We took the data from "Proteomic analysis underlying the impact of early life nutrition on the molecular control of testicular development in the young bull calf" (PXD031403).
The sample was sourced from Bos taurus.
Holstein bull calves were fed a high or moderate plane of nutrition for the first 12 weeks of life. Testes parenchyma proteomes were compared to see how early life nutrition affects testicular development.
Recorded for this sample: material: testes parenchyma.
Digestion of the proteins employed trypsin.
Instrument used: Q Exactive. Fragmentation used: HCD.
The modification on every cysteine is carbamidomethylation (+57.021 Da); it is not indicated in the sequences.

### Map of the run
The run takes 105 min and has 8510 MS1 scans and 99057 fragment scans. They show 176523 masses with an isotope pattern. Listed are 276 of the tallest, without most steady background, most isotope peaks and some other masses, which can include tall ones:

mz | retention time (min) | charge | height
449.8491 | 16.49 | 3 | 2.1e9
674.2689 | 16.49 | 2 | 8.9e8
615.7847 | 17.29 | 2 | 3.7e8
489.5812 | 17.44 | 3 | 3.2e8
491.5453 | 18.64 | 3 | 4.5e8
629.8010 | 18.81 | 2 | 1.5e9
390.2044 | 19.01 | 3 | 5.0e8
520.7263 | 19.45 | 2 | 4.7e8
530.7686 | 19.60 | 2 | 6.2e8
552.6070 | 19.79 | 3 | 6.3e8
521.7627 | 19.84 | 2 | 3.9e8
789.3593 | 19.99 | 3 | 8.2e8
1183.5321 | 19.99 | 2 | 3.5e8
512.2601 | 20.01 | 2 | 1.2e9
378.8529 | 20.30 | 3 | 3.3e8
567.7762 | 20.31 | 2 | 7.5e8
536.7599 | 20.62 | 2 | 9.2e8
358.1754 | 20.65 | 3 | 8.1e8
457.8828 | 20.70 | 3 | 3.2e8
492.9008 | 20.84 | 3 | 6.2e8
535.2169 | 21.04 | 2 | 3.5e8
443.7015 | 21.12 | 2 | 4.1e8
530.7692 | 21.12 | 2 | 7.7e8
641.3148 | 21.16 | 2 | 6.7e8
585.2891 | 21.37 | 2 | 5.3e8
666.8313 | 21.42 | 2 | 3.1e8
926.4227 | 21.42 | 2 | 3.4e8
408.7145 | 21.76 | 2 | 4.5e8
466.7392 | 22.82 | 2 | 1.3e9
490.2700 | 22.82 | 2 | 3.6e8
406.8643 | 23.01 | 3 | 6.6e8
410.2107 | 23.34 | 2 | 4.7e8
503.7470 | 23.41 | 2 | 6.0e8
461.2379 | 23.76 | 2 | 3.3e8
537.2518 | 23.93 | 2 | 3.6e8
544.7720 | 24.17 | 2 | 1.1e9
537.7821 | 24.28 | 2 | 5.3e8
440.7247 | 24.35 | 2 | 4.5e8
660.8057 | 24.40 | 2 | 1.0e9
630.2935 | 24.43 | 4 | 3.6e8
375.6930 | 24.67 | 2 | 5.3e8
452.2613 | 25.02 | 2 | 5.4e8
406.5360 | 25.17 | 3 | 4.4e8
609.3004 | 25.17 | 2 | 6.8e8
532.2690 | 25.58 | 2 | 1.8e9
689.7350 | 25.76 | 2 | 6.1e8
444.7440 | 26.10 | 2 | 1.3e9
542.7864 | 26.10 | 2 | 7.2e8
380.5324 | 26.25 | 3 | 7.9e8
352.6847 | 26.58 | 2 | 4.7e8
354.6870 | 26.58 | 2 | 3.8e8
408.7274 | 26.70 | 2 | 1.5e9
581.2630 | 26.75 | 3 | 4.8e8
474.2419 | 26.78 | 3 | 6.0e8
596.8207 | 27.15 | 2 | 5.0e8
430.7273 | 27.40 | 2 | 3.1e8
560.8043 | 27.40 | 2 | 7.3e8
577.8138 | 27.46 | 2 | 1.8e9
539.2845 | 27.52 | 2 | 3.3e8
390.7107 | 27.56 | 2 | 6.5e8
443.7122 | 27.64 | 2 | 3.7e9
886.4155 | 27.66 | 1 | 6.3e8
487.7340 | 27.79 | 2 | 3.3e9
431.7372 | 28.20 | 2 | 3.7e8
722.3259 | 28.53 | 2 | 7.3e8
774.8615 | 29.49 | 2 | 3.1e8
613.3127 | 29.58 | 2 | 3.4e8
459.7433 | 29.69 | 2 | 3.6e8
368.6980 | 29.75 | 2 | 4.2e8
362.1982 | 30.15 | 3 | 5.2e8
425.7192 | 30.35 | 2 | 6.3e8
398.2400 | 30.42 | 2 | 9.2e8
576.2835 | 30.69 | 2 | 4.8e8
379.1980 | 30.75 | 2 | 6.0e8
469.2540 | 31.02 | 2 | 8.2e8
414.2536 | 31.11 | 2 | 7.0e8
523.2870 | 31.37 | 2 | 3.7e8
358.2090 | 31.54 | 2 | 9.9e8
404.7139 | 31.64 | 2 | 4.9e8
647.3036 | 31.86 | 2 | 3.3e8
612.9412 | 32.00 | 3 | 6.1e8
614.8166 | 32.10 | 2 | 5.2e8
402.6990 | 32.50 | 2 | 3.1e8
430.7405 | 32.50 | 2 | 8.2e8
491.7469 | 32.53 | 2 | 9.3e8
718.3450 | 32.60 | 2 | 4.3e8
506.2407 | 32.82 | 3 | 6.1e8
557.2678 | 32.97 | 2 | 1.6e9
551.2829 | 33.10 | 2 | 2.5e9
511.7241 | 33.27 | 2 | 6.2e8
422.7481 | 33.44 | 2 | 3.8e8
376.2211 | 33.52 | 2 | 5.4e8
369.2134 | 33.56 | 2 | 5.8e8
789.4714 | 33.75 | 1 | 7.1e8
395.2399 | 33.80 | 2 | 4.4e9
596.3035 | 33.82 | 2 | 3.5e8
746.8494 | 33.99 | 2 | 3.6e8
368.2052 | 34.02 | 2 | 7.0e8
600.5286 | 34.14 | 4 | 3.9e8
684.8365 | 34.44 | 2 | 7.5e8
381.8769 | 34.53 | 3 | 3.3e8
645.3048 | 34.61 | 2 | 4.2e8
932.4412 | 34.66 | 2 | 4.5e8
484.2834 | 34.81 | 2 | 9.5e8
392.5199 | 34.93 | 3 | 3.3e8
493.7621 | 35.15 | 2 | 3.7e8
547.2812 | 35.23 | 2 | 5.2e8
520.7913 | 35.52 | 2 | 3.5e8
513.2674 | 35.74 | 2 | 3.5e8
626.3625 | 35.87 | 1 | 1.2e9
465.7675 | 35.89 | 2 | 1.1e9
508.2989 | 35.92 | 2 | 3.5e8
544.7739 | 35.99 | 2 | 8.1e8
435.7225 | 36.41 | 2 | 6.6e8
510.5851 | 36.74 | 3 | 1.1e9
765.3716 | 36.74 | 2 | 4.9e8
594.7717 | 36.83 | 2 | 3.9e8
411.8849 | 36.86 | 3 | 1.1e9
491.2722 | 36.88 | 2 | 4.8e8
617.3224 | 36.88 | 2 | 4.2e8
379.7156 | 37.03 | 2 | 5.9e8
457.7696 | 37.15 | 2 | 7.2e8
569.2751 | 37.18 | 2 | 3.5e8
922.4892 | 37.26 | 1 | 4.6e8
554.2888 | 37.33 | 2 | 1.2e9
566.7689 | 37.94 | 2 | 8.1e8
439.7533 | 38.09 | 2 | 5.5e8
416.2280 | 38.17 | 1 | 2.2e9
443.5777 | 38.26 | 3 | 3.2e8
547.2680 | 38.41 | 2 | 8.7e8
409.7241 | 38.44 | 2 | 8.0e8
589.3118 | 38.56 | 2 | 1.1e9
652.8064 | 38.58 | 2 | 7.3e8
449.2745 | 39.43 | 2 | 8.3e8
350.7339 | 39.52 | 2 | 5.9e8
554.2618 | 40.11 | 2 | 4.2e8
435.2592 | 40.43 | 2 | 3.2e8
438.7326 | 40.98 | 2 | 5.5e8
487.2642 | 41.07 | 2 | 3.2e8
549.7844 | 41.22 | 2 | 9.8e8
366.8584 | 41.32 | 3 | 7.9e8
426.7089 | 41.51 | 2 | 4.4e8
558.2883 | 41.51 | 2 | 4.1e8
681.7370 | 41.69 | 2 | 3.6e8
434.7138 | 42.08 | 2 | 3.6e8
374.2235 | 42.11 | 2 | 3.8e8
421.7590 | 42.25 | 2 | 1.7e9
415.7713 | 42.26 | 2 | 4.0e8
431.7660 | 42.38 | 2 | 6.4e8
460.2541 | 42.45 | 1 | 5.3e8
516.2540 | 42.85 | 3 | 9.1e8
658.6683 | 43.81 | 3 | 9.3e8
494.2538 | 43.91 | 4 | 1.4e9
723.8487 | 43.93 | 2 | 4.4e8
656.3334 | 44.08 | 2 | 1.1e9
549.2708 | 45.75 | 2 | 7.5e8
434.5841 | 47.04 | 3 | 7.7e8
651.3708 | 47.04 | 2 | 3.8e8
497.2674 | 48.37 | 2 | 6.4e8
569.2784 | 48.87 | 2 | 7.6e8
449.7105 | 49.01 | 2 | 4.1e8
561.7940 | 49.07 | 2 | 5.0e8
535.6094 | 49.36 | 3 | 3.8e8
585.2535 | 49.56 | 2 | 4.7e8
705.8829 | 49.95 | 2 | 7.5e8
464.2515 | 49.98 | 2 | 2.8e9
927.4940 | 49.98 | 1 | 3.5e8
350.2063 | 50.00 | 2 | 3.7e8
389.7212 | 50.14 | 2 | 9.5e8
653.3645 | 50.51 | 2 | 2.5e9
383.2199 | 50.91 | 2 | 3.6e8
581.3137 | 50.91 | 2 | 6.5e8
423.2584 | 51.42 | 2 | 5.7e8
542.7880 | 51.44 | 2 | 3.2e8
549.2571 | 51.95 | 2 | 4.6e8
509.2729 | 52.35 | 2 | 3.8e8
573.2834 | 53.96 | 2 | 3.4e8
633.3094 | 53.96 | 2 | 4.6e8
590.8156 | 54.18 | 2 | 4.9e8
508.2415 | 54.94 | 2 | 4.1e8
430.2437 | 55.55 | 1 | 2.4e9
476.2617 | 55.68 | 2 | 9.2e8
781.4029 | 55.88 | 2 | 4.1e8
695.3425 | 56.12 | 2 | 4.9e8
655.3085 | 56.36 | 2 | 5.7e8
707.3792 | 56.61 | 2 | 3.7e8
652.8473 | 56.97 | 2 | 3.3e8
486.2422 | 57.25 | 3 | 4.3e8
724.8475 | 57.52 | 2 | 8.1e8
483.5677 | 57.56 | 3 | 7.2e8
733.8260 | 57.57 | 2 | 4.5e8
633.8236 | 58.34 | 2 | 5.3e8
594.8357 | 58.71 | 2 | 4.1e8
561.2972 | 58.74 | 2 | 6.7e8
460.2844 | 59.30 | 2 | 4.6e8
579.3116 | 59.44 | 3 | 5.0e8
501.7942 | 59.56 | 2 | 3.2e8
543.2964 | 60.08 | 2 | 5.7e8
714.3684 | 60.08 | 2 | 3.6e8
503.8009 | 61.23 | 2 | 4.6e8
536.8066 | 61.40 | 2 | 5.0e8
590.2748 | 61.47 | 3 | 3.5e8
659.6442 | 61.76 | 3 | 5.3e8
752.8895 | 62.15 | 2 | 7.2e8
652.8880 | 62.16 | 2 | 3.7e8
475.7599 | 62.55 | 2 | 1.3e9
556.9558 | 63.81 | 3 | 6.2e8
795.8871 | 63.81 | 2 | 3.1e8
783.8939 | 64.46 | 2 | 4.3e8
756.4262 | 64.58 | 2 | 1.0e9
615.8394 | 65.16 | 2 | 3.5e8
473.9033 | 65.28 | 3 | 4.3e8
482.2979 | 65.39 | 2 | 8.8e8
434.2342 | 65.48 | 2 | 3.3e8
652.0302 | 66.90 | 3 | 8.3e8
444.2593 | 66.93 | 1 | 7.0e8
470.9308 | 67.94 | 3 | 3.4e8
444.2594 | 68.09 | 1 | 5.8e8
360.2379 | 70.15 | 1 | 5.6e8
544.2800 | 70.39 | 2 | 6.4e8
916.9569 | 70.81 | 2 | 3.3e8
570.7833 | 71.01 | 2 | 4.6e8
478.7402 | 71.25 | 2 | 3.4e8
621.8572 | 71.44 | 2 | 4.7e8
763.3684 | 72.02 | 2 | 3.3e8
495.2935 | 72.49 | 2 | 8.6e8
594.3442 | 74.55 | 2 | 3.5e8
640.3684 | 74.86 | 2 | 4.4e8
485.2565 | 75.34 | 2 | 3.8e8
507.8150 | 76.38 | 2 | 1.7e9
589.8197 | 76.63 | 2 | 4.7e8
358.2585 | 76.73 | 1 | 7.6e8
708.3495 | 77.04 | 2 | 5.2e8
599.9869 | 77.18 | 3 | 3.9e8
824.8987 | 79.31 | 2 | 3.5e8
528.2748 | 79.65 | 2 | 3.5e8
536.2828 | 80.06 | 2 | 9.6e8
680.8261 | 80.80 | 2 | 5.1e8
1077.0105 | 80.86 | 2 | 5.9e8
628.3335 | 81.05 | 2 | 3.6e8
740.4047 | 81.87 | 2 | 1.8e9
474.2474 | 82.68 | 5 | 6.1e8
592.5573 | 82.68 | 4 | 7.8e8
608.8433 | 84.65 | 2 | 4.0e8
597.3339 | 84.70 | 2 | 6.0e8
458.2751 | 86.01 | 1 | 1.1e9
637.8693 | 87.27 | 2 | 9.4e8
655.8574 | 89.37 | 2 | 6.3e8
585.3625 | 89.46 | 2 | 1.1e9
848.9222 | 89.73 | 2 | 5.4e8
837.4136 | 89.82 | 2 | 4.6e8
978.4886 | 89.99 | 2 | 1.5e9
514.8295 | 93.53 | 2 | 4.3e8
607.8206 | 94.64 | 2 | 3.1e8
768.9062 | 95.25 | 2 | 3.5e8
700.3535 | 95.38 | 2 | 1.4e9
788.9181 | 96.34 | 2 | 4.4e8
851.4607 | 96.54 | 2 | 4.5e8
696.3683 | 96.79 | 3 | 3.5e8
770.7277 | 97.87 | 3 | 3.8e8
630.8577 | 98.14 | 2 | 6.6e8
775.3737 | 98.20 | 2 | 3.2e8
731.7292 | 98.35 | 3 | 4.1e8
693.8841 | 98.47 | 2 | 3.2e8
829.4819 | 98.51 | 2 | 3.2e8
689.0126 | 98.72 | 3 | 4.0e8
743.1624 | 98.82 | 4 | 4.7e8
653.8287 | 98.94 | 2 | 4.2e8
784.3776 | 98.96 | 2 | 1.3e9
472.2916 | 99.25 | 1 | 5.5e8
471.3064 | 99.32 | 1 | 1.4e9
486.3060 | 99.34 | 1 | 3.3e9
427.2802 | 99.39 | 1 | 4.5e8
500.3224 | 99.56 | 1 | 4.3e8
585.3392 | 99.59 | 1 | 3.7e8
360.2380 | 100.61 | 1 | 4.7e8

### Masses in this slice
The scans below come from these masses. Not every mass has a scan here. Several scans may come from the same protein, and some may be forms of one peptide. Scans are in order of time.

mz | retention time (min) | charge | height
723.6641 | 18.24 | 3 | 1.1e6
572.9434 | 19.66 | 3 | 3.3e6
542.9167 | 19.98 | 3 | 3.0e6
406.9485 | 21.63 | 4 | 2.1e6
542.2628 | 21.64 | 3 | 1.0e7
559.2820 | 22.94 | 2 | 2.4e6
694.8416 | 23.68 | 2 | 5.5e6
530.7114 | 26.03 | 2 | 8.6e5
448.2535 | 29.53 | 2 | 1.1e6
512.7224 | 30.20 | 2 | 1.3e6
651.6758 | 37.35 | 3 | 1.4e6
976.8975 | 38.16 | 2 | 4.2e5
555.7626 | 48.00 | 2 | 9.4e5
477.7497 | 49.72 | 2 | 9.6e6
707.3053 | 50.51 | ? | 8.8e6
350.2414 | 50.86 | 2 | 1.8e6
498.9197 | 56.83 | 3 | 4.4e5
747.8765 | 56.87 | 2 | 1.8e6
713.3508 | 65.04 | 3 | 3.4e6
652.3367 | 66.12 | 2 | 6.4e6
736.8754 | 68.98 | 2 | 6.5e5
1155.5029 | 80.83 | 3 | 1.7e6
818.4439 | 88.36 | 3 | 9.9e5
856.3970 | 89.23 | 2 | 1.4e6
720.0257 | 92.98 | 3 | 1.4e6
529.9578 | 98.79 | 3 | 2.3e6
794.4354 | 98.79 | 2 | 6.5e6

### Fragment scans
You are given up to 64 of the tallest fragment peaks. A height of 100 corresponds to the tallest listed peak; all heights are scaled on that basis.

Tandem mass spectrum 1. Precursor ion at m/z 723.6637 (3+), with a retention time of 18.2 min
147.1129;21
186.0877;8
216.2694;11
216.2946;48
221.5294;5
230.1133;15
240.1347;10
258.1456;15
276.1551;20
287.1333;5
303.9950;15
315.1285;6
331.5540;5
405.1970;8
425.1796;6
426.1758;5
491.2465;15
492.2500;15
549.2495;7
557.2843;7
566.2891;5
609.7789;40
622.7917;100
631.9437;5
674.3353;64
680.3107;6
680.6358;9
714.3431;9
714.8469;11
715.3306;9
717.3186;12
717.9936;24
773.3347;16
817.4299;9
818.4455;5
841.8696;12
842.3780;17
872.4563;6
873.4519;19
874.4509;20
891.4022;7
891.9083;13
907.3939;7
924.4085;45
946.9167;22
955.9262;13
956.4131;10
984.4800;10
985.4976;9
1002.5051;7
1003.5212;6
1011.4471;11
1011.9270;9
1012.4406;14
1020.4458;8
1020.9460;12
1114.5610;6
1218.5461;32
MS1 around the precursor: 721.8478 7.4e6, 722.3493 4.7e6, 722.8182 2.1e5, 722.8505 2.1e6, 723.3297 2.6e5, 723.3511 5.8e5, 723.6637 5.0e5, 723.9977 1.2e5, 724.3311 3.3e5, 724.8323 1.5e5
Matched peaks: y10++ = 622.7917 | b8+ = 924.4085 | b16++ = 946.9167 | y1+ = 147.1129 | y2+ = 276.1551 | y14++ 13C = 842.3780 | y13++ = 773.3347 | b2+ = 258.1456 | y16++ = 955.9262 | y15++ 13C = 891.9083 | y14++ = 841.8696 | p-H2O+++ = 717.3186 | y17++ 13C = 1020.9460 | b17++ = 1011.4471 | b2-H2O+ = 240.1347 | y17-NH3++ = 1011.9270 | y17+++ = 680.6358 | y17++ = 1020.4458 | y3+ = 405.1970 | y15++ = 891.4022 | y11++ = 680.3107
Best candidate: KEEVHGEDPVNRDEEEEK selected as M+1
Chance of being right: 99%
Competing matches: none in contention
Protein: GAGE domain-containing protein (A0A3Q1LUN0)

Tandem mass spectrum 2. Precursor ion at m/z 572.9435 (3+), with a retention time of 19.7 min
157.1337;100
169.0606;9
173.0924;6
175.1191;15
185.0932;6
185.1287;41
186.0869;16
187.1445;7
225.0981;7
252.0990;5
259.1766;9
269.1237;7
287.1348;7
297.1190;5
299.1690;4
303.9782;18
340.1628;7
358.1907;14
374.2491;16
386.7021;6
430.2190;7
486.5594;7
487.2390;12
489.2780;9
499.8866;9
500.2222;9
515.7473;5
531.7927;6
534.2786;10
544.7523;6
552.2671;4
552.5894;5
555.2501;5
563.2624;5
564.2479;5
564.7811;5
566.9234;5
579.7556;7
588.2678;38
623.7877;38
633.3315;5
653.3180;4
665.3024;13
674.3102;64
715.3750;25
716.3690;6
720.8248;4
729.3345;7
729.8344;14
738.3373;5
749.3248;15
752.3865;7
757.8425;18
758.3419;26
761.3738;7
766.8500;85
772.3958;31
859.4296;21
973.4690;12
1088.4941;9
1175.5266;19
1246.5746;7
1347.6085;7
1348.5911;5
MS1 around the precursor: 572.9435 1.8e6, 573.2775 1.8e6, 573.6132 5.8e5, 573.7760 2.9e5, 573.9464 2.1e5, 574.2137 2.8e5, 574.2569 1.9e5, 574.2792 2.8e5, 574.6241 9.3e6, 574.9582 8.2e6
Matched peaks: a2+ = 157.1337 | y15++ = 766.8500 | y13++ = 674.3102 | b2+ = 185.1287 | y11++ = 588.2678 | y12++ = 623.7877 | y7+ = 772.3958 | y15-NH3++ = 758.3419 | y6+ = 715.3750 | y8+ = 859.4296 | y11+ = 1175.5266 | y15-H2O++ = 757.8425 | int GQ = 186.0869 | y3+ = 374.2491 | y1+ = 175.1191 | y6++ = 358.1907 | y13-H2O++ = 665.3024 | y9+ = 973.4690 | y9++ = 487.2390 | y4+ = 489.2780 | y10+ = 1088.4941 | int GQT-H2O = 269.1237 | y14-H2O++ = 729.3345 | int GQT = 287.1348 | y12+ = 1246.5746 | y13+ = 1347.6085 | y11-NH3++ = 579.7556 | y8++ = 430.2190 | y7++ = 386.7021 | y10++ = 544.7523 | int TA = 173.0924 | y14++ = 738.3373 | int LGQ = 299.1690
Best candidate: ALGQTASDNSGPEDAKR
Chance of being right: 99%
Competing matches: none in contention
Protein: Uncharacterized protein (LOC515570, F1MF76)

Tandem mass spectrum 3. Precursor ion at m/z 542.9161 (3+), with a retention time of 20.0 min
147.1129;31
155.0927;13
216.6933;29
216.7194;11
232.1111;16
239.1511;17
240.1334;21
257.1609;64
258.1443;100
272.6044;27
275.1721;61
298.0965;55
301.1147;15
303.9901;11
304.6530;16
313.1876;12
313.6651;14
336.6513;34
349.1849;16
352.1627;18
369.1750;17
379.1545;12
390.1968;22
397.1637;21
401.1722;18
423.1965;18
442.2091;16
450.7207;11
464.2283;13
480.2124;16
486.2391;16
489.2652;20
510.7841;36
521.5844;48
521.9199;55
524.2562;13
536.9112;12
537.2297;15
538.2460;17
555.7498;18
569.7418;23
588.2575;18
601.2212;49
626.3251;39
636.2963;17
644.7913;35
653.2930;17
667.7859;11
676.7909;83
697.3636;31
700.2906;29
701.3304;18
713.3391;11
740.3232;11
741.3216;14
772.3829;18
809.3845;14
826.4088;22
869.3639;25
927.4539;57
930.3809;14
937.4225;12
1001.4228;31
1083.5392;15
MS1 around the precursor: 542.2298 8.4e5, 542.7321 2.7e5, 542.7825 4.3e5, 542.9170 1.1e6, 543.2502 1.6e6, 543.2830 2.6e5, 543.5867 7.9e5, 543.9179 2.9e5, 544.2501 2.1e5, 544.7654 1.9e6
Matched peaks: y2-NH3+ = 258.1443 | b12++ = 676.7909 | y2-H2O+ = 257.1609 | y2+ = 275.1721 | y8+ = 927.4539 | p-CH4SO+++ 13C = 521.9199 | b2+ = 298.0965 | b5+ = 601.2212 | p-CH4SO+++ = 521.5844 | y5+ = 626.3251 | y6+ = 697.3636 | b9+ = 1001.4228 | y1+ = 147.1129 | b6+ = 700.2906 | b4++ = 272.6044 | b10++ = 569.7418 | y3+ = 390.1968 | y7+ = 826.4088 | b3+ = 397.1637 | y4+ = 489.2652 | int AHVD = 423.1965 | b7++ = 401.1722 | int HVD = 352.1627 | b6-CH4SO+ = 636.2963 | a3+ = 369.1750 | y6++ = 349.1849 | b5++ = 301.1147 | y10+ = 1083.5392 | b8+ = 930.3809 | y5++ = 313.6651 | y7-NH3+ = 809.3845 | y8++ = 464.2283 | b9-CH4SO+ = 937.4225 | b3-H2O+ = 379.1545 | p-H2O+++ = 536.9112 | b12-H2O++ = 667.7859
Best candidate: HCVM(+15.99)GVTEAHVDQK
Chance of being right: 99%
Competing matches: none in contention
Protein: Glutamine amidotransferase class 1 domain containing 3 (GATD3, F6Q0E0)

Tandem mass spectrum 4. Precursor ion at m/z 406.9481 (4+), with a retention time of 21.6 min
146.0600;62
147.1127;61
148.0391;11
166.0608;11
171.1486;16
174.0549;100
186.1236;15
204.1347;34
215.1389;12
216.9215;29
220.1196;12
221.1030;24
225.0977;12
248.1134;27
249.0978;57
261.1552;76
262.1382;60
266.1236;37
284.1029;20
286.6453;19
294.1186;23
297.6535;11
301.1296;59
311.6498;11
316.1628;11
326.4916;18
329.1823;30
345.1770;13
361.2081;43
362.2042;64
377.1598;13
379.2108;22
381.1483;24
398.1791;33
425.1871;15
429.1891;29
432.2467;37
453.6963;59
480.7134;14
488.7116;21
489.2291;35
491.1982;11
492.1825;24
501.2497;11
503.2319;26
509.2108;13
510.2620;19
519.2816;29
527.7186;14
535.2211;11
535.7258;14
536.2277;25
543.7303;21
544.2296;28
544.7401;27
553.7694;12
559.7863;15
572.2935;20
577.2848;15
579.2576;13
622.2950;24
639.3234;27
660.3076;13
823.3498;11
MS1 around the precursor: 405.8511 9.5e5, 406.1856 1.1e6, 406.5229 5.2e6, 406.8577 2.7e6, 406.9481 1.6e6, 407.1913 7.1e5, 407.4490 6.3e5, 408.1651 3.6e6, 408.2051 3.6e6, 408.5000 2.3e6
Matched peaks: y1+ = 147.1127 | y2+ = 262.1382 | b2+ = 301.1296 | b8++ = 453.6963 | y3+ = 361.2081 | y4+ = 432.2467 | b3+ = 429.1891 | y5+ = 519.2816 | b9++ = 503.2319 | b7++ = 425.1871 | int GVTS = 345.1770 | b4-NH3+ = 509.2108
Best candidate: YHQPGHEGVTSAVDK
Chance of being right: 99%
Competing matches: none in contention
Protein: CD151 antigen (CD151, Q3ZBH3)

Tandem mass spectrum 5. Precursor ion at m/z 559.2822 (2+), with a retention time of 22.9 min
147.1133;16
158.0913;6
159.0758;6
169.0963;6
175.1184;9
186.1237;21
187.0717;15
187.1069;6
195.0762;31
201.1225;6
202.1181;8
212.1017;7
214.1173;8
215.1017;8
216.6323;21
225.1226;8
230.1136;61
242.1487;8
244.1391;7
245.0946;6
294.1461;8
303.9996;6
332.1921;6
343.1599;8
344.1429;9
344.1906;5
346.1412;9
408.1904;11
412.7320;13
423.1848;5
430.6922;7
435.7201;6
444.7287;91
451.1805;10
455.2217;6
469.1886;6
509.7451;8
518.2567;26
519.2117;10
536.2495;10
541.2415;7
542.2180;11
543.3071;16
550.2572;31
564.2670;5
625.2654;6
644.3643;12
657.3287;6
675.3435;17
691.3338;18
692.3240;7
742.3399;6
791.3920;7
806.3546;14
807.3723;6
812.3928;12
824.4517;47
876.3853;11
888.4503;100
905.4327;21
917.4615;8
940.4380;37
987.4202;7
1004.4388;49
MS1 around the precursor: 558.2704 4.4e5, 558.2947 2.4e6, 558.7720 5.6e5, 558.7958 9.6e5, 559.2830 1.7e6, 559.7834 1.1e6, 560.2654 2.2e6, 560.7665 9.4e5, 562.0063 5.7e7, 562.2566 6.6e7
Matched peaks: y8+ = 888.4503 | y8++ = 444.7287 | b2+ = 230.1136 | y8-CH4SO+ = 824.4517 | y1+ = 147.1133 | y5+ = 543.3071 | y8-CH4SO++ = 412.7320 | y6+ = 644.3643 | int PM(+15.99)T = 346.1412 | a2+ = 202.1181 | b2-H2O+ = 212.1017 | y7+ = 791.3920 | y8-H2O++ = 435.7201
Best candidate: TQPM(+15.99)TPEAVK
Chance of being right: 99%
Competing matches: none in contention
Protein: Peroxisomal multifunctional enzyme type 2 (HSD17B4, A0AAF6DLX9)

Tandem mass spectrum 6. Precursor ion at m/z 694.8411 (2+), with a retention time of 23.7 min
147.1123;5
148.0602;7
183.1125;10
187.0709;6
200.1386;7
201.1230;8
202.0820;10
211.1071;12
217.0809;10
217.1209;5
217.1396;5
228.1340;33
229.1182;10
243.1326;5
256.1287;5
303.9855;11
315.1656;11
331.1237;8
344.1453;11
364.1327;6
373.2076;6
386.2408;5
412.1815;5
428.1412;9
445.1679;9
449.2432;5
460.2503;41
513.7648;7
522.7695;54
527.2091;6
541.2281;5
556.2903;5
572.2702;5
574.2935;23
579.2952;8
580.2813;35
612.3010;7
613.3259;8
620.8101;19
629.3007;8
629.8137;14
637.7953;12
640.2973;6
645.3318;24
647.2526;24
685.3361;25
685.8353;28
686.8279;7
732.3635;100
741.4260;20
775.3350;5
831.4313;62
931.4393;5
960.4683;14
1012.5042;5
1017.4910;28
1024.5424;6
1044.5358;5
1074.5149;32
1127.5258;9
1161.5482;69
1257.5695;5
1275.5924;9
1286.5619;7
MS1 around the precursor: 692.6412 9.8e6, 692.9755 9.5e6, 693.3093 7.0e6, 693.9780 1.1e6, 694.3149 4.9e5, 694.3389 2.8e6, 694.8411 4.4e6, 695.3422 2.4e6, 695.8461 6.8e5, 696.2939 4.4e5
Matched peaks: y7+ = 732.3635 | y12+ = 1161.5482 | y8+ = 831.4313 | y4+ = 460.2503 | b2+ = 228.1340 | y11+ = 1074.5149 | p-H2O++ = 685.8353 | y10+ = 1017.4910 | y6+ = 645.3318 | y5+ = 574.2935 | y9+ = 960.4683 | b2-NH3+ = 211.1071 | b3+ = 315.1656 | int NS = 202.0820 | int EV = 229.1182 | b12+ = 1127.5258 | y13+ = 1275.5924 | int EV-CO = 201.1230 | int SGGE = 331.1237 | a2+ = 200.1386 | int GE = 187.0709 | b7-NH3+ = 640.2973 | y13-H2O+ = 1257.5695 | y12-H2O++ = 572.2702 | b6-NH3+ = 541.2281 | b5-NH3+ = 412.1815
Best candidate: INSGGEVSANPTSR
Chance of being right: 99%
Competing matches: none in contention
Protein: Peroxisomal multifunctional enzyme type 2 (HSD17B4, A0AAF6DLX9)

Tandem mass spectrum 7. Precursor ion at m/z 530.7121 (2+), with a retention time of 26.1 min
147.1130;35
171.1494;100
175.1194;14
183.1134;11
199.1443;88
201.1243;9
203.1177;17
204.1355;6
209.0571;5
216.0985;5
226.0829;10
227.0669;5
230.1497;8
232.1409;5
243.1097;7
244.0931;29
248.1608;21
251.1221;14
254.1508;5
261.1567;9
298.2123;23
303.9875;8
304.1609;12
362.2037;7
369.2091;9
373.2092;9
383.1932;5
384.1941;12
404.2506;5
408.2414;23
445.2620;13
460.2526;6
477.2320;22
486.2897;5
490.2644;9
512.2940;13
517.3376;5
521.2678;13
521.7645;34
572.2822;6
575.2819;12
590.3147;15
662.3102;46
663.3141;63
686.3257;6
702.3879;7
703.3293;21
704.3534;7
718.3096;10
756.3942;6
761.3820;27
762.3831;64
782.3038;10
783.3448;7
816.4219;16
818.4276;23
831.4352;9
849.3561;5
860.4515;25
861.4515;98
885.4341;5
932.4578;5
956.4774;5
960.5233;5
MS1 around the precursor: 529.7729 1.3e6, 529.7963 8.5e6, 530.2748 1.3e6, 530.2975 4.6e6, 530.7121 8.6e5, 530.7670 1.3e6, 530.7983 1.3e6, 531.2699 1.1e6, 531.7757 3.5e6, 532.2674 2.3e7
Matched peaks: -
Best candidate: not identified
Seems to contain ions of: VVVVGDQSAGK, 2+, precursor 529.80. Ions: y1+ = 147.1130 | b2+ = 199.1443 | y2+ = 204.1355 | b3+ = 298.2123 | y4+ = 362.2037 | y5+ = 490.2644 | y7+ = 662.3102 | y8+ = 761.3820 | y9+ = 860.4515

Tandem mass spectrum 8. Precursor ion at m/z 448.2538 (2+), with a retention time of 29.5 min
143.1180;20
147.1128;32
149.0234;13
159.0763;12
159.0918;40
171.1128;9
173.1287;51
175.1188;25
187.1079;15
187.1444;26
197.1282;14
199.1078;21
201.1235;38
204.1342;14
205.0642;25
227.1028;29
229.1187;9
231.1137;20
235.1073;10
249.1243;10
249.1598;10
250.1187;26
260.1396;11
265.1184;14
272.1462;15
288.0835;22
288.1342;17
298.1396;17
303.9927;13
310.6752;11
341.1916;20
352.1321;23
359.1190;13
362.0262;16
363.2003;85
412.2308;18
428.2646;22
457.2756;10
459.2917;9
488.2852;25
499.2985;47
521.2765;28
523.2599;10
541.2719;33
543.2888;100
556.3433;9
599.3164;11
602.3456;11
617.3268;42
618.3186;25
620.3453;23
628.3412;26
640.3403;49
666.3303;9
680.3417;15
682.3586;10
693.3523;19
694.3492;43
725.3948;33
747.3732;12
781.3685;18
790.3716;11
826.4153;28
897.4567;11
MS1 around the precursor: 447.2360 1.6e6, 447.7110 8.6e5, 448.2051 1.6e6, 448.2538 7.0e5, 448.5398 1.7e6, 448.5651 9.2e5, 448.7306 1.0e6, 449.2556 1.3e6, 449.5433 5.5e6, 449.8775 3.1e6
Matched peaks: y7++ = 363.2003 | y5+ = 499.2985 | y7+ = 725.3948 | y6+ = 628.3412 | y1+ = 175.1188 | y4+ = 428.2646 | a2+ = 143.1180 | b2+ = 171.1128
Best candidate: AVPEAPVGR
Chance of being right: 80%
Competing matches: none of these - 20%
Protein: Immunoglobulin superfamily member 8 (IGSF8, F1MTR4), if the peptide is right

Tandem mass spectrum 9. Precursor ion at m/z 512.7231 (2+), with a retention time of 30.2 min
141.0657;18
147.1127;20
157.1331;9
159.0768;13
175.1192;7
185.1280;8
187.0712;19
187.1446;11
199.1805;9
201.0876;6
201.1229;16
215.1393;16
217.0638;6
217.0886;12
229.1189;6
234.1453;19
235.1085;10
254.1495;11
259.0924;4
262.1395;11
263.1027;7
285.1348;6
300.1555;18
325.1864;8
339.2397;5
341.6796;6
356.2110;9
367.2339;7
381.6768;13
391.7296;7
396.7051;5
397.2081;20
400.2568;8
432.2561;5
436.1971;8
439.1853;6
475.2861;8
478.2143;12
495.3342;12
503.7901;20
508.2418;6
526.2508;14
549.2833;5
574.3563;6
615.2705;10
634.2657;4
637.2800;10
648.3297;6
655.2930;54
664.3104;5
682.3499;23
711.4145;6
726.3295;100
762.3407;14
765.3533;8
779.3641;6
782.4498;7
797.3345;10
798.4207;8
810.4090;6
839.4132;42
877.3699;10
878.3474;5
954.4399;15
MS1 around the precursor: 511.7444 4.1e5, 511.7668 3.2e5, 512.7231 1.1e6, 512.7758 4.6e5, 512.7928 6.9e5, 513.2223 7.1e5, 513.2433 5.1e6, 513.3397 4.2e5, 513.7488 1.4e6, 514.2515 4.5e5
Matched peaks: y1+ = 147.1127 | y6+ = 762.3407 | y6++ = 381.6768 | y4+ = 478.2143 | y2+ = 262.1395 | y5+ = 615.2705 | a2+ = 235.1085 | y7+ = 877.3699 | b2+ = 263.1027 | y7++ = 439.1853 | b5+ = 634.2657
Best candidate: FDFHSEDK
Chance of being right: 99%
Competing matches: none in contention
Protein: Complement component C7 (C7, Q29RQ1)

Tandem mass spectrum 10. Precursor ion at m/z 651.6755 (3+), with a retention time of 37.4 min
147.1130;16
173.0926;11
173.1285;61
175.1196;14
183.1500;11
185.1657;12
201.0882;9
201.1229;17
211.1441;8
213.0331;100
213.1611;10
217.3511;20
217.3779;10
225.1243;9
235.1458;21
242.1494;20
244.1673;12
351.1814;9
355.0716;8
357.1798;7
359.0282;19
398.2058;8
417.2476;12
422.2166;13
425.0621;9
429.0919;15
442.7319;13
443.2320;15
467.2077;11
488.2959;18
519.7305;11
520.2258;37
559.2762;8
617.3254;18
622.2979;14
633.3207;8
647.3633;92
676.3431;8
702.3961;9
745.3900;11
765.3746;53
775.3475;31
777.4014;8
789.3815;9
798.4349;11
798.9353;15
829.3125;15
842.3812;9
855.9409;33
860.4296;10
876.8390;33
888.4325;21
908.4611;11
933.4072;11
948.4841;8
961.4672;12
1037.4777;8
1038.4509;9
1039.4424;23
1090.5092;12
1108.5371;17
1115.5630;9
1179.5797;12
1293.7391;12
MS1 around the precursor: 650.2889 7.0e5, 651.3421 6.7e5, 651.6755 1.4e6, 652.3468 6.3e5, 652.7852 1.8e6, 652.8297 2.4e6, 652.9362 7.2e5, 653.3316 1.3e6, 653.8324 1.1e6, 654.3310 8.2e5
Matched peaks: y12++ = 647.3633 | y16++ = 855.9409 | b2+ = 242.1494 | y1+ = 147.1130 | y15++ 13C = 798.9353 | y2+ = 244.1673 | y12+ = 1293.7391 | y15++ = 798.4349 | b2-NH3+ = 225.1243 | y13-H2O++ = 702.3961 | b3+ = 357.1798
Best candidate: LQDSSQPPETAAVVREPK selected as M+1
Chance of being right: 60%
Competing matches: none of these - 40%
Protein: Nucleolar protein 1 (NOP2, F1N3G2), if the peptide is right

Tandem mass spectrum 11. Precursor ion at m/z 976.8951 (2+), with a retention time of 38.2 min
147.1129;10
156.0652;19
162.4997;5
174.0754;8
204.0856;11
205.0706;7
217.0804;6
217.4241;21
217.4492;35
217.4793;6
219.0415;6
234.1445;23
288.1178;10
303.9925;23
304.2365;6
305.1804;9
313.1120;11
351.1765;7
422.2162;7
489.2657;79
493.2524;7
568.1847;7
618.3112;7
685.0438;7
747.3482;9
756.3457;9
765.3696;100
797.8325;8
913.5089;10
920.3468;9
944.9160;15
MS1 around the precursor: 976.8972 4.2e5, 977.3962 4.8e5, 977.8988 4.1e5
Matched peaks: -
Best candidate: no confident match

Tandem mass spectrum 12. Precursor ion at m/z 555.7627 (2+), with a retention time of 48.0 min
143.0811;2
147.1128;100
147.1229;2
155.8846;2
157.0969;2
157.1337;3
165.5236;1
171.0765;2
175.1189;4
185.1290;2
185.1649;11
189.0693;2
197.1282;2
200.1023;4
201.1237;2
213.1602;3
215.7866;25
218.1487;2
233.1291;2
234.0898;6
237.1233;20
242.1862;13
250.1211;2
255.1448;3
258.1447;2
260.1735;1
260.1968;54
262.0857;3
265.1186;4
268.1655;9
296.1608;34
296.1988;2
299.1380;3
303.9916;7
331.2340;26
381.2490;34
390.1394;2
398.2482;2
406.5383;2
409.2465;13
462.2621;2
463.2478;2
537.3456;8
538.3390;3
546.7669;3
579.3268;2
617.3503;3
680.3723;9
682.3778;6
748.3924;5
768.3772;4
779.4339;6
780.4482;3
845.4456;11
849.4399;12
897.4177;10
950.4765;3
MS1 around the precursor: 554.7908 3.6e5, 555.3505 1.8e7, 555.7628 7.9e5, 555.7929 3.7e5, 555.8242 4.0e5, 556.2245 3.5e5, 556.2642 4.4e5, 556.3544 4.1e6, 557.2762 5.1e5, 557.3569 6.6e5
Matched peaks: y1+ = 147.1128 | y2+ = 260.1968 | y2-H2O+ = 242.1862 | y7+ = 849.4399 | a2+ = 234.0898 | y6+ = 748.3924 | b2+ = 262.0857 | y5+ = 617.3503
Best candidate: CTTMEEVLK
Chance of being right: 99%
Competing matches: none in contention
Protein: Complement component C7 (C7, Q29RQ1)

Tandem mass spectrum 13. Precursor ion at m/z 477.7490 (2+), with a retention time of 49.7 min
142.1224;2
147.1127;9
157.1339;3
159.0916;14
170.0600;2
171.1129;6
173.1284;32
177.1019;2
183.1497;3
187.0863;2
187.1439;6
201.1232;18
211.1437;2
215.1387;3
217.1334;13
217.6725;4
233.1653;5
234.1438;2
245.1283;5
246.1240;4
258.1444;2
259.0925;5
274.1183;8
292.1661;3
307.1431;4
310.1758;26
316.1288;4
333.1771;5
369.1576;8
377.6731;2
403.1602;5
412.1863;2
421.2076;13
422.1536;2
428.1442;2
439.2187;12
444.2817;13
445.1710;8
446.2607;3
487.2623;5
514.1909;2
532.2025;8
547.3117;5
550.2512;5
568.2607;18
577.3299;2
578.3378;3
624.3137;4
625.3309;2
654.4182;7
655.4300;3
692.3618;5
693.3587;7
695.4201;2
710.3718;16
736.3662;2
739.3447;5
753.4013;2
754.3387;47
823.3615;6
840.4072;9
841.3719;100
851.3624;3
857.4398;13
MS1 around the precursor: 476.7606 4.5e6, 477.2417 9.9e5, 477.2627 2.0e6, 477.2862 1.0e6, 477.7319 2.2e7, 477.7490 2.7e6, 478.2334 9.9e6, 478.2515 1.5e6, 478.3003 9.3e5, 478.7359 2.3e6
Matched peaks: y6+ = 710.3718 | a2+ = 217.1334 | y7+ = 857.4398 | y1+ = 147.1127 | y7-NH3+ = 840.4072 | y3+ = 333.1771 | b2+ = 245.1283 | y6-H2O+ = 692.3618 | y5+ = 547.3117 | y4+ = 446.2607 | y2-H2O+ = 258.1444
Best candidate: PFYTIGEK
Chance of being right: 99%
Competing matches: none in contention
Protein: Complement component C7 (C7, Q29RQ1)

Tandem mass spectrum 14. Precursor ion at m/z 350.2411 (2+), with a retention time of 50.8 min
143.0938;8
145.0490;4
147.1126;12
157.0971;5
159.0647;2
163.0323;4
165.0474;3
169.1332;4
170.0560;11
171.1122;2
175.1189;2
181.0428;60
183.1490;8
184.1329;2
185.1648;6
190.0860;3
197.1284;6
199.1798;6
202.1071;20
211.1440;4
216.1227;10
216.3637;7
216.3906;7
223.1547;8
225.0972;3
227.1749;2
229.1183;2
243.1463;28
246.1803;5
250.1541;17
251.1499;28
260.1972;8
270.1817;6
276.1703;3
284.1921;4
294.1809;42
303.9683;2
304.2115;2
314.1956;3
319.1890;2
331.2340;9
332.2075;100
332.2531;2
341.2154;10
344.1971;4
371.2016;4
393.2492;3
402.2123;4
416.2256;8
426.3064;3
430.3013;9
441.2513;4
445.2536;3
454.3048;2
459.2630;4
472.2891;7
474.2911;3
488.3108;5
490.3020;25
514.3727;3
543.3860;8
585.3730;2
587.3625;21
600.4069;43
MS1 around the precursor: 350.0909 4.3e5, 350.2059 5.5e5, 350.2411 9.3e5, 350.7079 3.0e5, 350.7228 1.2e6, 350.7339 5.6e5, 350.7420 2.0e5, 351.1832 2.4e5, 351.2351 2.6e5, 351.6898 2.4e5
Matched peaks: y6+ = 600.4069 | y1+ = 147.1126 | y3+ = 331.2340 | y4+ = 430.3013 | y2+ = 260.1972 | y5+ = 543.3860 | b3+ = 270.1817 | b2+ = 157.0971
Best candidate: VGLVALK
Chance of being right: 85%
Competing matches: VGIVAIK - 15%
These differ only by I and L, which have the same mass.
Protein: Large ribosomal subunit protein uL3m (MRPL3, Q3ZBX6)

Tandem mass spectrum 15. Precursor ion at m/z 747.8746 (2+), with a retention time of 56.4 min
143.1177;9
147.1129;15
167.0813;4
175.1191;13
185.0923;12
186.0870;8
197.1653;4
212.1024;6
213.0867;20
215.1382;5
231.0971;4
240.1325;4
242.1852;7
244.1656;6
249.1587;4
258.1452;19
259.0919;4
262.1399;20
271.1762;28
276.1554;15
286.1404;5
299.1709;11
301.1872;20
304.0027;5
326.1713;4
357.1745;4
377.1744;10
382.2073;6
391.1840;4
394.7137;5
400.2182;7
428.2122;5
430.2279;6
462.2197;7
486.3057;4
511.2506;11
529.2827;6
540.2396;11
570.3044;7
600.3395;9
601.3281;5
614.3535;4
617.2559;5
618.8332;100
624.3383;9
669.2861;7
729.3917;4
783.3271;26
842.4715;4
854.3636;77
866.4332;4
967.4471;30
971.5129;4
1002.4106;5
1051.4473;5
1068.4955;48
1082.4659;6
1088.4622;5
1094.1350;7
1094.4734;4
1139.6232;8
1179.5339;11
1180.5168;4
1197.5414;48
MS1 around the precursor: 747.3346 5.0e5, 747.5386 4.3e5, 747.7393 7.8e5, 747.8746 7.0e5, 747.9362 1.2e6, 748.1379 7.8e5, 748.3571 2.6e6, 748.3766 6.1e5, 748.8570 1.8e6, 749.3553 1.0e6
Matched peaks: y11++ = 618.8332 | y1+ = 175.1191 | y10+ = 1139.6232 | y10++ = 570.3044 | y5+ = 601.3281 | y6+ = 729.3917 | a2+ = 231.0971 | y7+ = 842.4715 | b2+ = 259.0919 | y4+ = 486.3057 | int IQD = 357.1745 | y8+ = 971.5129
Best candidate: EEPPAEIQDITPR
Chance of being right: 99%
Competing matches: none in contention
Protein: GAGE domain-containing protein (A0A3Q1LUN0)

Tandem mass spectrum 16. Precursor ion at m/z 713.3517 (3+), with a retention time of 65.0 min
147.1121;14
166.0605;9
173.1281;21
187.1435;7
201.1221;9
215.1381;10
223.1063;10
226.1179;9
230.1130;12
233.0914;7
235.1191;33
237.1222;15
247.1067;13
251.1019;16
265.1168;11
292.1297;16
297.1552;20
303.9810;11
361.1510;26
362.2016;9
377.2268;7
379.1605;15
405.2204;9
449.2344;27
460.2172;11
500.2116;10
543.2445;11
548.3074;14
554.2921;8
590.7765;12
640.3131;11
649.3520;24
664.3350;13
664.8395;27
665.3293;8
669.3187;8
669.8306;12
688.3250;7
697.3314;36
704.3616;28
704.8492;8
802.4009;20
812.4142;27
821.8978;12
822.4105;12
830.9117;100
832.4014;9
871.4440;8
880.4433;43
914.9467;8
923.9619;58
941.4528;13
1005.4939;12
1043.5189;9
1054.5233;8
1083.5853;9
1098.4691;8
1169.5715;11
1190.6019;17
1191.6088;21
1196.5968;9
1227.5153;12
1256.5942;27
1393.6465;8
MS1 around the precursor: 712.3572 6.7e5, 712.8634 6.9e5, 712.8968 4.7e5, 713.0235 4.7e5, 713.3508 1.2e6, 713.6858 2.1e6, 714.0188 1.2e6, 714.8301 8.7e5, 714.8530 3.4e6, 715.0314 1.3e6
Matched peaks: y15++ = 830.9117 | y17++ = 923.9619 | y16++ = 880.4433 | y12++ = 697.3314 | y7+ = 812.4142 | y11+ = 1256.5942 | y4+ = 449.2344 | b4-H2O+ = 361.1510 | y6+ = 649.3520 | int TV-CO = 173.1281 | y14++ = 802.4009 | b3+ = 292.1297 | int YS = 251.1019 | b4+ = 379.1605 | int YT-CO = 237.1222 | y1+ = 147.1121 | y5+ = 548.3074 | int YT-H2O = 247.1067 | y8+ = 941.4528 | y15-NH3++ = 822.4105 | y15-H2O++ = 821.8978 | y18++ = 1005.4939 | b5-H2O+ = 460.2172 | y10+ = 1169.5715 | int YT = 265.1168 | int YS-CO = 223.1063 | y3+ = 362.2016 | int GPLH = 405.2204 | int TV = 201.1221 | y12+ = 1393.6465 | y17-H2O++ = 914.9467 | y9+ = 1054.5233 | y16-H2O++ = 871.4440 | y12-H2O++ = 688.3250 | int YS-H2O = 233.0914
Best candidate: GAYSVGPLHSDLEYTVSSQK
Chance of being right: 99%
Competing matches: none in contention
Protein: Uncharacterized protein (LOC515570, F1MF76)

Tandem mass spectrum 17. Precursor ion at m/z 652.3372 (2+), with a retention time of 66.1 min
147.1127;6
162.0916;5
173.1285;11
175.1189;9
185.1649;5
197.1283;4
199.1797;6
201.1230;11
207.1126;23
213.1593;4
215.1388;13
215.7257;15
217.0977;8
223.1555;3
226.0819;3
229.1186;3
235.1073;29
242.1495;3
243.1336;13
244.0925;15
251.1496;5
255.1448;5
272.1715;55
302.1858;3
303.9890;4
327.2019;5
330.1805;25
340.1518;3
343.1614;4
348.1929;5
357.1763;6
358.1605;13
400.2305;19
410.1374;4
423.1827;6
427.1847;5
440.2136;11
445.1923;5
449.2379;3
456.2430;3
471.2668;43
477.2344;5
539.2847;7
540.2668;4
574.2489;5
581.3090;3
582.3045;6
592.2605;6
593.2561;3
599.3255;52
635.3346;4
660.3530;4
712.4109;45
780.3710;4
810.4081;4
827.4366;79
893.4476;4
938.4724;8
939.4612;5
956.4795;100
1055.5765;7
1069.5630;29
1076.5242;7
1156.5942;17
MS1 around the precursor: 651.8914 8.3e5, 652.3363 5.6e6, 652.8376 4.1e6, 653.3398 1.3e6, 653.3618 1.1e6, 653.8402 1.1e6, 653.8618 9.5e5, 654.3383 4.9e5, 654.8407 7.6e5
Matched peaks: y8+ = 956.4795 | y7+ = 827.4366 | y2+ = 272.1715 | y5+ = 599.3255 | y6+ = 712.4109 | y4+ = 471.2668 | y9+ = 1069.5630 | b2+ = 235.1073 | b3-H2O+ = 330.1805 | a2+ = 207.1126 | y3+ = 400.2305 | y10+ = 1156.5942 | int IED = 358.1605 | int IE-CO = 215.1388 | int IE = 243.1336 | int SI-CO = 173.1285 | int SI = 201.1230 | y1+ = 175.1189 | b2-H2O+ = 217.0977 | y8-H2O+ = 938.4724 | y5-NH3+ = 582.3045 | int DLQ = 357.1763 | b5+ = 592.2605 | b4+ = 477.2344 | b3+ = 348.1929 | y2-NH3+ = 255.1448 | y8-NH3+ = 939.4612 | int SIED = 445.1923 | b5-H2O+ = 574.2489 | y7-NH3+ = 810.4081 | int DL = 229.1186 | int IED-H2O = 340.1518 | int LQ = 242.1495 | a4+ = 449.2379
Best candidate: FSIEDLQAQPR
Chance of being right: 99%
Competing matches: none in contention
Protein: Thymocyte nuclear protein 1 (THYN1, A0AAA9TG00)

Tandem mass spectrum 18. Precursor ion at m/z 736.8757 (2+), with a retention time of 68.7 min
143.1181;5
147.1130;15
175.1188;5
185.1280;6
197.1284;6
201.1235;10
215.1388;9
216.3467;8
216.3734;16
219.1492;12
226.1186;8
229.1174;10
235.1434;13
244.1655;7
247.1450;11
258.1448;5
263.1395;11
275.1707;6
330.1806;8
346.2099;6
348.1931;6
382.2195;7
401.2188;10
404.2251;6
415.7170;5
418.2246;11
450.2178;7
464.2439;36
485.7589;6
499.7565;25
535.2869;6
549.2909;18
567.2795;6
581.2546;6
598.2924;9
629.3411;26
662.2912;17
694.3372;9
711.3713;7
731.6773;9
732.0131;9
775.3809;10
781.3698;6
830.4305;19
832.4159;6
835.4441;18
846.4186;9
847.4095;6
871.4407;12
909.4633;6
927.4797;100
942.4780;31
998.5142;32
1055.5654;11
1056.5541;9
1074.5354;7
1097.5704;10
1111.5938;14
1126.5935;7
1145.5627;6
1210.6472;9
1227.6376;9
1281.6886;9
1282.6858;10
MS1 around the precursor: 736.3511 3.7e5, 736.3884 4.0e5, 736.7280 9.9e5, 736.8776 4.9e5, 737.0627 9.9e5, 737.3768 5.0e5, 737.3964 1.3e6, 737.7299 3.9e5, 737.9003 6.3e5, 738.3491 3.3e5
Matched peaks: y9-NH3+ = 942.4780 | y6+ = 662.2912 | b2+ = 229.1174 | a2+ = 201.1235 | y7+ = 775.3809 | y8+ = 846.4186 | y6-CH4SO+ = 598.2924 | b11+ = 1126.5935 | y10+ = 1074.5354 | y11+ = 1145.5627 | y1+ = 175.1188
Best candidate: EVVADLALPM(+15.99)ADGR
Chance of being right: 90%
Competing matches: none in contention
Protein: Prostacyclin synthase (PTGIS, Q29626)

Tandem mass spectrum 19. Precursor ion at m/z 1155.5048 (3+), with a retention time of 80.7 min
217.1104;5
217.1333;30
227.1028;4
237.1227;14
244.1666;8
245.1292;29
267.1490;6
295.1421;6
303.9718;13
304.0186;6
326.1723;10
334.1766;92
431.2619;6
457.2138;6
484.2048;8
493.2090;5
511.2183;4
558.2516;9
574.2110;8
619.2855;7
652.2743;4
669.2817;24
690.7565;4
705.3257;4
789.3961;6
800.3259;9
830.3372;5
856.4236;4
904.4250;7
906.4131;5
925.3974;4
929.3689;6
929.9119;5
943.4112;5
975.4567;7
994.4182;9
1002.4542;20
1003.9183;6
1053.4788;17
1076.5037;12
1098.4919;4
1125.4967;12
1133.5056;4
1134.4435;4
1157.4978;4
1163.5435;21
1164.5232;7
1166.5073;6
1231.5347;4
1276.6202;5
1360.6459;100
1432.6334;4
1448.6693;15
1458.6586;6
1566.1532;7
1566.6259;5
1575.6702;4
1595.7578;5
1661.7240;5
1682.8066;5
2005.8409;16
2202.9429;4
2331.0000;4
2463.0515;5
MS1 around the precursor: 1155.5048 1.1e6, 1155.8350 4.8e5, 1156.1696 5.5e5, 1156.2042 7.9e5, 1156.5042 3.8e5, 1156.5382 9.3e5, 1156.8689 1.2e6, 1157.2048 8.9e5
Matched peaks: y3+ = 334.1766 | y10+ = 1002.4542 | y2+ = 237.1227 | int EPV = 326.1723 | int PEAGE = 484.2048 | b7+ = 574.2110 | b31++ = 1566.1532 | y14+ = 1458.6586 | int PVEM = 457.2138 | b23++ = 1166.5073 | b20++ = 1003.9183 | b24+ = 2463.0515 | y16-H2O+ = 1682.8066 | y11+ = 1133.5056 | y7+ = 705.3257 | b23-H2O++ = 1157.4978
Best candidate: TGGEGGDGSNVREQFASN(+0.98)IEPVEMPEAGEGQPFA
Chance of being right: 20%
Competing matches: TGGEGGDGSN(+0.98)VREQFASNIEPVEMPEAGEGQPFA - 20%; TGGEGGDGSNVREQ(+0.98)FASNIEPVEMPEAGEGQPFA - 5%; none of these - 55%
These differ only in where the modification sits.
Protein: GAGE domain-containing protein (A0A3Q1LUN0), if the peptide is right

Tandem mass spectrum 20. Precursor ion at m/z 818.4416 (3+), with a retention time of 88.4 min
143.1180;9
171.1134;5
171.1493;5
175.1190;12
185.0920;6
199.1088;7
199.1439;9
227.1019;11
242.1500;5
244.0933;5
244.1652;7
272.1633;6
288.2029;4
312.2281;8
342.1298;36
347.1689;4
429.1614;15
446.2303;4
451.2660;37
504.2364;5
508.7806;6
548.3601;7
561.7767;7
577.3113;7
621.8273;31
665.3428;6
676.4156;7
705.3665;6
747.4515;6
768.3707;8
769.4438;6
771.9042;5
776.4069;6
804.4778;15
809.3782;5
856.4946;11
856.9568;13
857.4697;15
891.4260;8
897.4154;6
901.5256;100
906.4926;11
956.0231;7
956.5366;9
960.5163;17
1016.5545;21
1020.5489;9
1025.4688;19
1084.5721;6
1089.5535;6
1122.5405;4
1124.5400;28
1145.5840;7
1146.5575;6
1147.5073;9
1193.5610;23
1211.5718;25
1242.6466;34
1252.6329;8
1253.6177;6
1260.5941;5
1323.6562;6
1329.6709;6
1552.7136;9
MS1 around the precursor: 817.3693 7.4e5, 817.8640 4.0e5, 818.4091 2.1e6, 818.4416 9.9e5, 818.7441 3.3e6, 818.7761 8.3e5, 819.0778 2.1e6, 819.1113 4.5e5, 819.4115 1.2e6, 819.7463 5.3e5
Matched peaks: y17++ = 856.9568 | y1+ = 175.1190 | y18++ = 906.4926 | y20++ = 1020.5489 | y9+ = 891.4260 | y5+ = 577.3113 | y19++ = 956.0231 | y7+ = 705.3665 | y21++ = 1084.5721 | y8+ = 776.4069 | y15++ = 771.9042
Best candidate: ATLQEVVGLRPDLAVDAGAPYAAR
Chance of being right: 90%
Competing matches: none in contention
Protein: Immunoglobulin superfamily member 8 (IGSF8, F1MTR4)
Likely interfering peptide: GLTMLDHEQVSPEDPGAQFLIR, 3+, precursor 818.41. Ions: b2+ = 171.1134 | y2+ = 288.2029 | y5+ = 676.4156 | y6+ = 747.4515 | b7+ = 768.3707 | y7+ = 804.4778 | b8+ = 897.4154 | y8+ = 901.5256 | y9+ = 1016.5545 | b9+ = 1025.4688 | b10+ = 1124.5400 | b11+ = 1211.5718 | y11+ = 1242.6466 | y12+ = 1329.6709

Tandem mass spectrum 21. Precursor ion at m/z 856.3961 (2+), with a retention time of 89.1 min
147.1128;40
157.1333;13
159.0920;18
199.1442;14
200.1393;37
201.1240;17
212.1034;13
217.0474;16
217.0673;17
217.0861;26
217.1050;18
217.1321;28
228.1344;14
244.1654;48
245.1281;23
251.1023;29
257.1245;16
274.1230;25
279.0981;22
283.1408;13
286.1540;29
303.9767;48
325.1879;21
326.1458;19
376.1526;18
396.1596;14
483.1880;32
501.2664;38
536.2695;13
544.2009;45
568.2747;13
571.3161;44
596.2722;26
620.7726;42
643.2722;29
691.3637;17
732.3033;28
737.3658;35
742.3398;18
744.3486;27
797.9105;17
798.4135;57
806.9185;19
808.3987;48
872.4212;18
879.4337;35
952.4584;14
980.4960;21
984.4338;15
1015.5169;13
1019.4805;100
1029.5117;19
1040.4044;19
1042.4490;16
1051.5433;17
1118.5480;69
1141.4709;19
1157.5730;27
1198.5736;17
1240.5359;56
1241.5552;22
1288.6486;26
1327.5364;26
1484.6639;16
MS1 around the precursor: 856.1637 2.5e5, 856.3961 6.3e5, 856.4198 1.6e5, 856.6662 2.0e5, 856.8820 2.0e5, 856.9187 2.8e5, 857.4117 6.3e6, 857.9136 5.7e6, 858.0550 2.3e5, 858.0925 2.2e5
Matched peaks: y10+ = 1240.5359 | y10++ = 620.7726 | y1+ = 147.1128 | a2+ = 200.1393 | y6+ = 732.3033 | b8+ = 980.4960 | b3+ = 325.1879 | y12+ = 1484.6639 | y8+ = 1042.4490 | b2+ = 228.1344
Best candidate: NLPFPTYFPDEDEK
Chance of being right: 90%
Competing matches: none in contention
Protein: Large ribosomal subunit protein uL3m (MRPL3, Q3ZBX6)

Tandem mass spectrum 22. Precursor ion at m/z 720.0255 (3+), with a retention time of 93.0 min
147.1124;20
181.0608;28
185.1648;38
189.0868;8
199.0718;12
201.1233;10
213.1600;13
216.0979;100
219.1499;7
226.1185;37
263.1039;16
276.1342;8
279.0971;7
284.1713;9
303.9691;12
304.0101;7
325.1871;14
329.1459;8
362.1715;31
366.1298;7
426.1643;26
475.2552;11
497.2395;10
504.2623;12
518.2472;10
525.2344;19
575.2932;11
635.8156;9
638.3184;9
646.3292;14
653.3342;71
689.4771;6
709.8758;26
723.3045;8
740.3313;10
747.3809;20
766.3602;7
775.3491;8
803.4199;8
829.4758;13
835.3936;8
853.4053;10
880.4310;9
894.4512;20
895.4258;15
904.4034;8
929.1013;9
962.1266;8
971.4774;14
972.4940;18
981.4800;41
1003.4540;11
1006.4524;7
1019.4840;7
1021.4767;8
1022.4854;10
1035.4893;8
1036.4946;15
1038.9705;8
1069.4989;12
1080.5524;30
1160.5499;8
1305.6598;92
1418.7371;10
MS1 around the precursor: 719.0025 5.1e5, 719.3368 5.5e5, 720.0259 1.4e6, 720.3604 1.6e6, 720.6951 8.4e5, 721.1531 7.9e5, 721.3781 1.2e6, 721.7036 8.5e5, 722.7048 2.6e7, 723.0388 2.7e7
Matched peaks: b2+ = 216.0979 | y12+ = 1305.6598 | y12++ = 653.3342 | y9+ = 981.4800 | int VL-CO = 185.1648 | int PQ = 226.1185 | int DFV = 362.1715 | y10+ = 1080.5524 | y13++ = 709.8758 | int YDF = 426.1643 | y1+ = 147.1124 | y7+ = 747.3809 | y8+ = 894.4512 | int YDFV = 525.2344 | int DF = 263.1039 | y6+ = 646.3292 | int PQV = 325.1871 | int VL = 213.1600 | y4+ = 504.2623 | b2-NH3+ = 199.0718 | y5+ = 575.2932 | int DFVL = 475.2552 | b6+ = 740.3313 | y13+ = 1418.7371 | b7+ = 853.4053 | y2+ = 284.1713 | b7-H2O+ = 835.3936 | b10-NH3+ = 1160.5499 | b6-NH3+ = 723.3045 | int YD = 279.0971
Best candidate: SQYDFVLPQVSFTAAGYHK
Chance of being right: 99%
Competing matches: none in contention
Protein: Uncharacterized protein (LOC515570, F1MF76)

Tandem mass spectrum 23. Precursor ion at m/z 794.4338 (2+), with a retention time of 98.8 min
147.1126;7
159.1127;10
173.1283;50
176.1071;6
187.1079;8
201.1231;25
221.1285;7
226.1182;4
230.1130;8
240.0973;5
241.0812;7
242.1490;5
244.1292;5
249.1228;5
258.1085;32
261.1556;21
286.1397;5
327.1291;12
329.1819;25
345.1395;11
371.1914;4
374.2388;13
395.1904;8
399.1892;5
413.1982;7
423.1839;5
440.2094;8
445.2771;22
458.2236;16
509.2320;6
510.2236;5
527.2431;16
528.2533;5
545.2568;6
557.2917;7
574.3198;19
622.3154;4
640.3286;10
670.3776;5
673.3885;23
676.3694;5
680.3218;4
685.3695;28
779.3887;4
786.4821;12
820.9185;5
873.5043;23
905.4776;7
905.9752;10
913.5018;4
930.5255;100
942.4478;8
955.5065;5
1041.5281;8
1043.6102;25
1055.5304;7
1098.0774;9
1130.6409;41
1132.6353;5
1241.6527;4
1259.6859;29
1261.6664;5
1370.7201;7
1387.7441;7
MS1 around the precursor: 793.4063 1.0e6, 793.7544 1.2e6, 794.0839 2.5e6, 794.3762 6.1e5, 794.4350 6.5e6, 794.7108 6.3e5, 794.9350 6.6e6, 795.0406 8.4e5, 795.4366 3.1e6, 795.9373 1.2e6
Matched peaks: y9+ = 930.5255 | a2+ = 173.1283 | y11+ = 1130.6409 | int QE = 258.1085 | y12+ = 1259.6859 | y13-H2O++ = 685.3695 | b3+ = 329.1819 | b2+ = 201.1231 | y10+ = 1043.6102 | y6+ = 673.3885 | y8+ = 873.5043 | y4+ = 445.2771 | y2+ = 261.1556 | y5+ = 574.3198 | b4+ = 458.2236 | b5-H2O+ = 527.2431 | y3+ = 374.2388 | int QES-H2O = 327.1291 | int QES = 345.1395 | b6-H2O+ = 640.3286 | int QE-CO = 230.1130 | b4-H2O+ = 440.2094 | y13+ = 1387.7441 | y1+ = 147.1126 | y5-NH3+ = 557.2917 | y13-NH3+ = 1370.7201 | b5+ = 545.2568 | int QE-H2O = 240.0973 | y2-NH3+ = 244.1292 | int IQ = 242.1490 | int IQE = 371.1914 | y9-NH3+ = 913.5018
Best candidate: SIQESIGSIVEALNK
Chance of being right: 99%
Competing matches: none in contention
Protein: Peroxisomal multifunctional enzyme type 2 (HSD17B4, A0AAF6DLX9)

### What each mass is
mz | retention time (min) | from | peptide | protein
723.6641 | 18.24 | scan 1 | KEEVHGEDPVNRDEEEEK selected as M+1 | GAGE domain-containing protein (A0A3Q1LUN0)
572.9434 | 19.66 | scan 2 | ALGQTASDNSGPEDAKR | Uncharacterized protein (F1MF76)
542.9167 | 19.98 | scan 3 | HCVM(+15.99)GVTEAHVDQK | GATD3
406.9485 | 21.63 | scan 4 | YHQPGHEGVTSAVDK | CD151
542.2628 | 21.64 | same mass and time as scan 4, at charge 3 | YHQPGHEGVTSAVDK | CD151
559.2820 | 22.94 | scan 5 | TQPM(+15.99)TPEAVK | HSD17B4
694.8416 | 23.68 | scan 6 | INSGGEVSANPTSR | HSD17B4
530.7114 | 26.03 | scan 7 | unlabelled | -
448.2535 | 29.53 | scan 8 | AVPEAPVGR (uncertain) | IGSF8, if the peptide is right
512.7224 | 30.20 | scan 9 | FDFHSEDK | C7
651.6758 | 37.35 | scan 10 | LQDSSQPPETAAVVREPK selected as M+1 (uncertain) | NOP2, if the peptide is right
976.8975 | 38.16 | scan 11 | unlabelled | -
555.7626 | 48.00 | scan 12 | CTTMEEVLK | C7
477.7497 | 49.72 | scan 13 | PFYTIGEK | C7
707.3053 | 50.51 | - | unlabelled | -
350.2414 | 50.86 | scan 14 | VGLVALK | MRPL3
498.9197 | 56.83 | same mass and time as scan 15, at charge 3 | EEPPAEIQDITPR | GAGE domain-containing protein (A0A3Q1LUN0)
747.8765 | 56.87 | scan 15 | EEPPAEIQDITPR | GAGE domain-containing protein (A0A3Q1LUN0)
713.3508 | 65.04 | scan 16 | GAYSVGPLHSDLEYTVSSQK | Uncharacterized protein (F1MF76)
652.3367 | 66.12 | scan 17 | FSIEDLQAQPR | THYN1
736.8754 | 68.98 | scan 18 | EVVADLALPM(+15.99)ADGR | PTGIS
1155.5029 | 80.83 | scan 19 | TGGEGGDGSNVREQFASN(+0.98)IEPVEMPEAGEGQPFA (only a guess) | GAGE domain-containing protein (A0A3Q1LUN0), if the peptide is right
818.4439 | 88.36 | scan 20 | ATLQEVVGLRPDLAVDAGAPYAAR | IGSF8
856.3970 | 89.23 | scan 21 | NLPFPTYFPDEDEK | MRPL3
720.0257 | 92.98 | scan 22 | SQYDFVLPQVSFTAAGYHK | Uncharacterized protein (F1MF76)
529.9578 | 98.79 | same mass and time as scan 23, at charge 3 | SIQESIGSIVEALNK | HSD17B4
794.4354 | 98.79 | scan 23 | SIQESIGSIVEALNK | HSD17B4

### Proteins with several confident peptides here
- Scans 1 and 15: 2 peptides of GAGE domain-containing protein (A0A3Q1LUN0). These scans cover residues 36-66 of its 119 residues. Scan 19 may belong here too.
- Scans 2, 16 and 22: 3 peptides of Uncharacterized protein (LOC515570, F1MF76). These scans cover residues 836-855, 1121-1139 and 1196-1212 of its 1222 residues.
- Scans 5, 6 and 23: 3 peptides of Peroxisomal multifunctional enzyme type 2 (HSD17B4, A0AAF6DLX9). These scans cover residues 271-280 and 297-325 of its 746 residues.
- Scans 9, 12 and 13: 3 peptides of Complement component C7 (C7, Q29RQ1). These scans cover residues 327-334, 353-361 and 647-654 of its 843 residues.
- Scans 14 and 21: 2 peptides of Large ribosomal subunit protein uL3m (MRPL3, Q3ZBX6). These scans cover residues 97-103 and 313-326 of its 348 residues.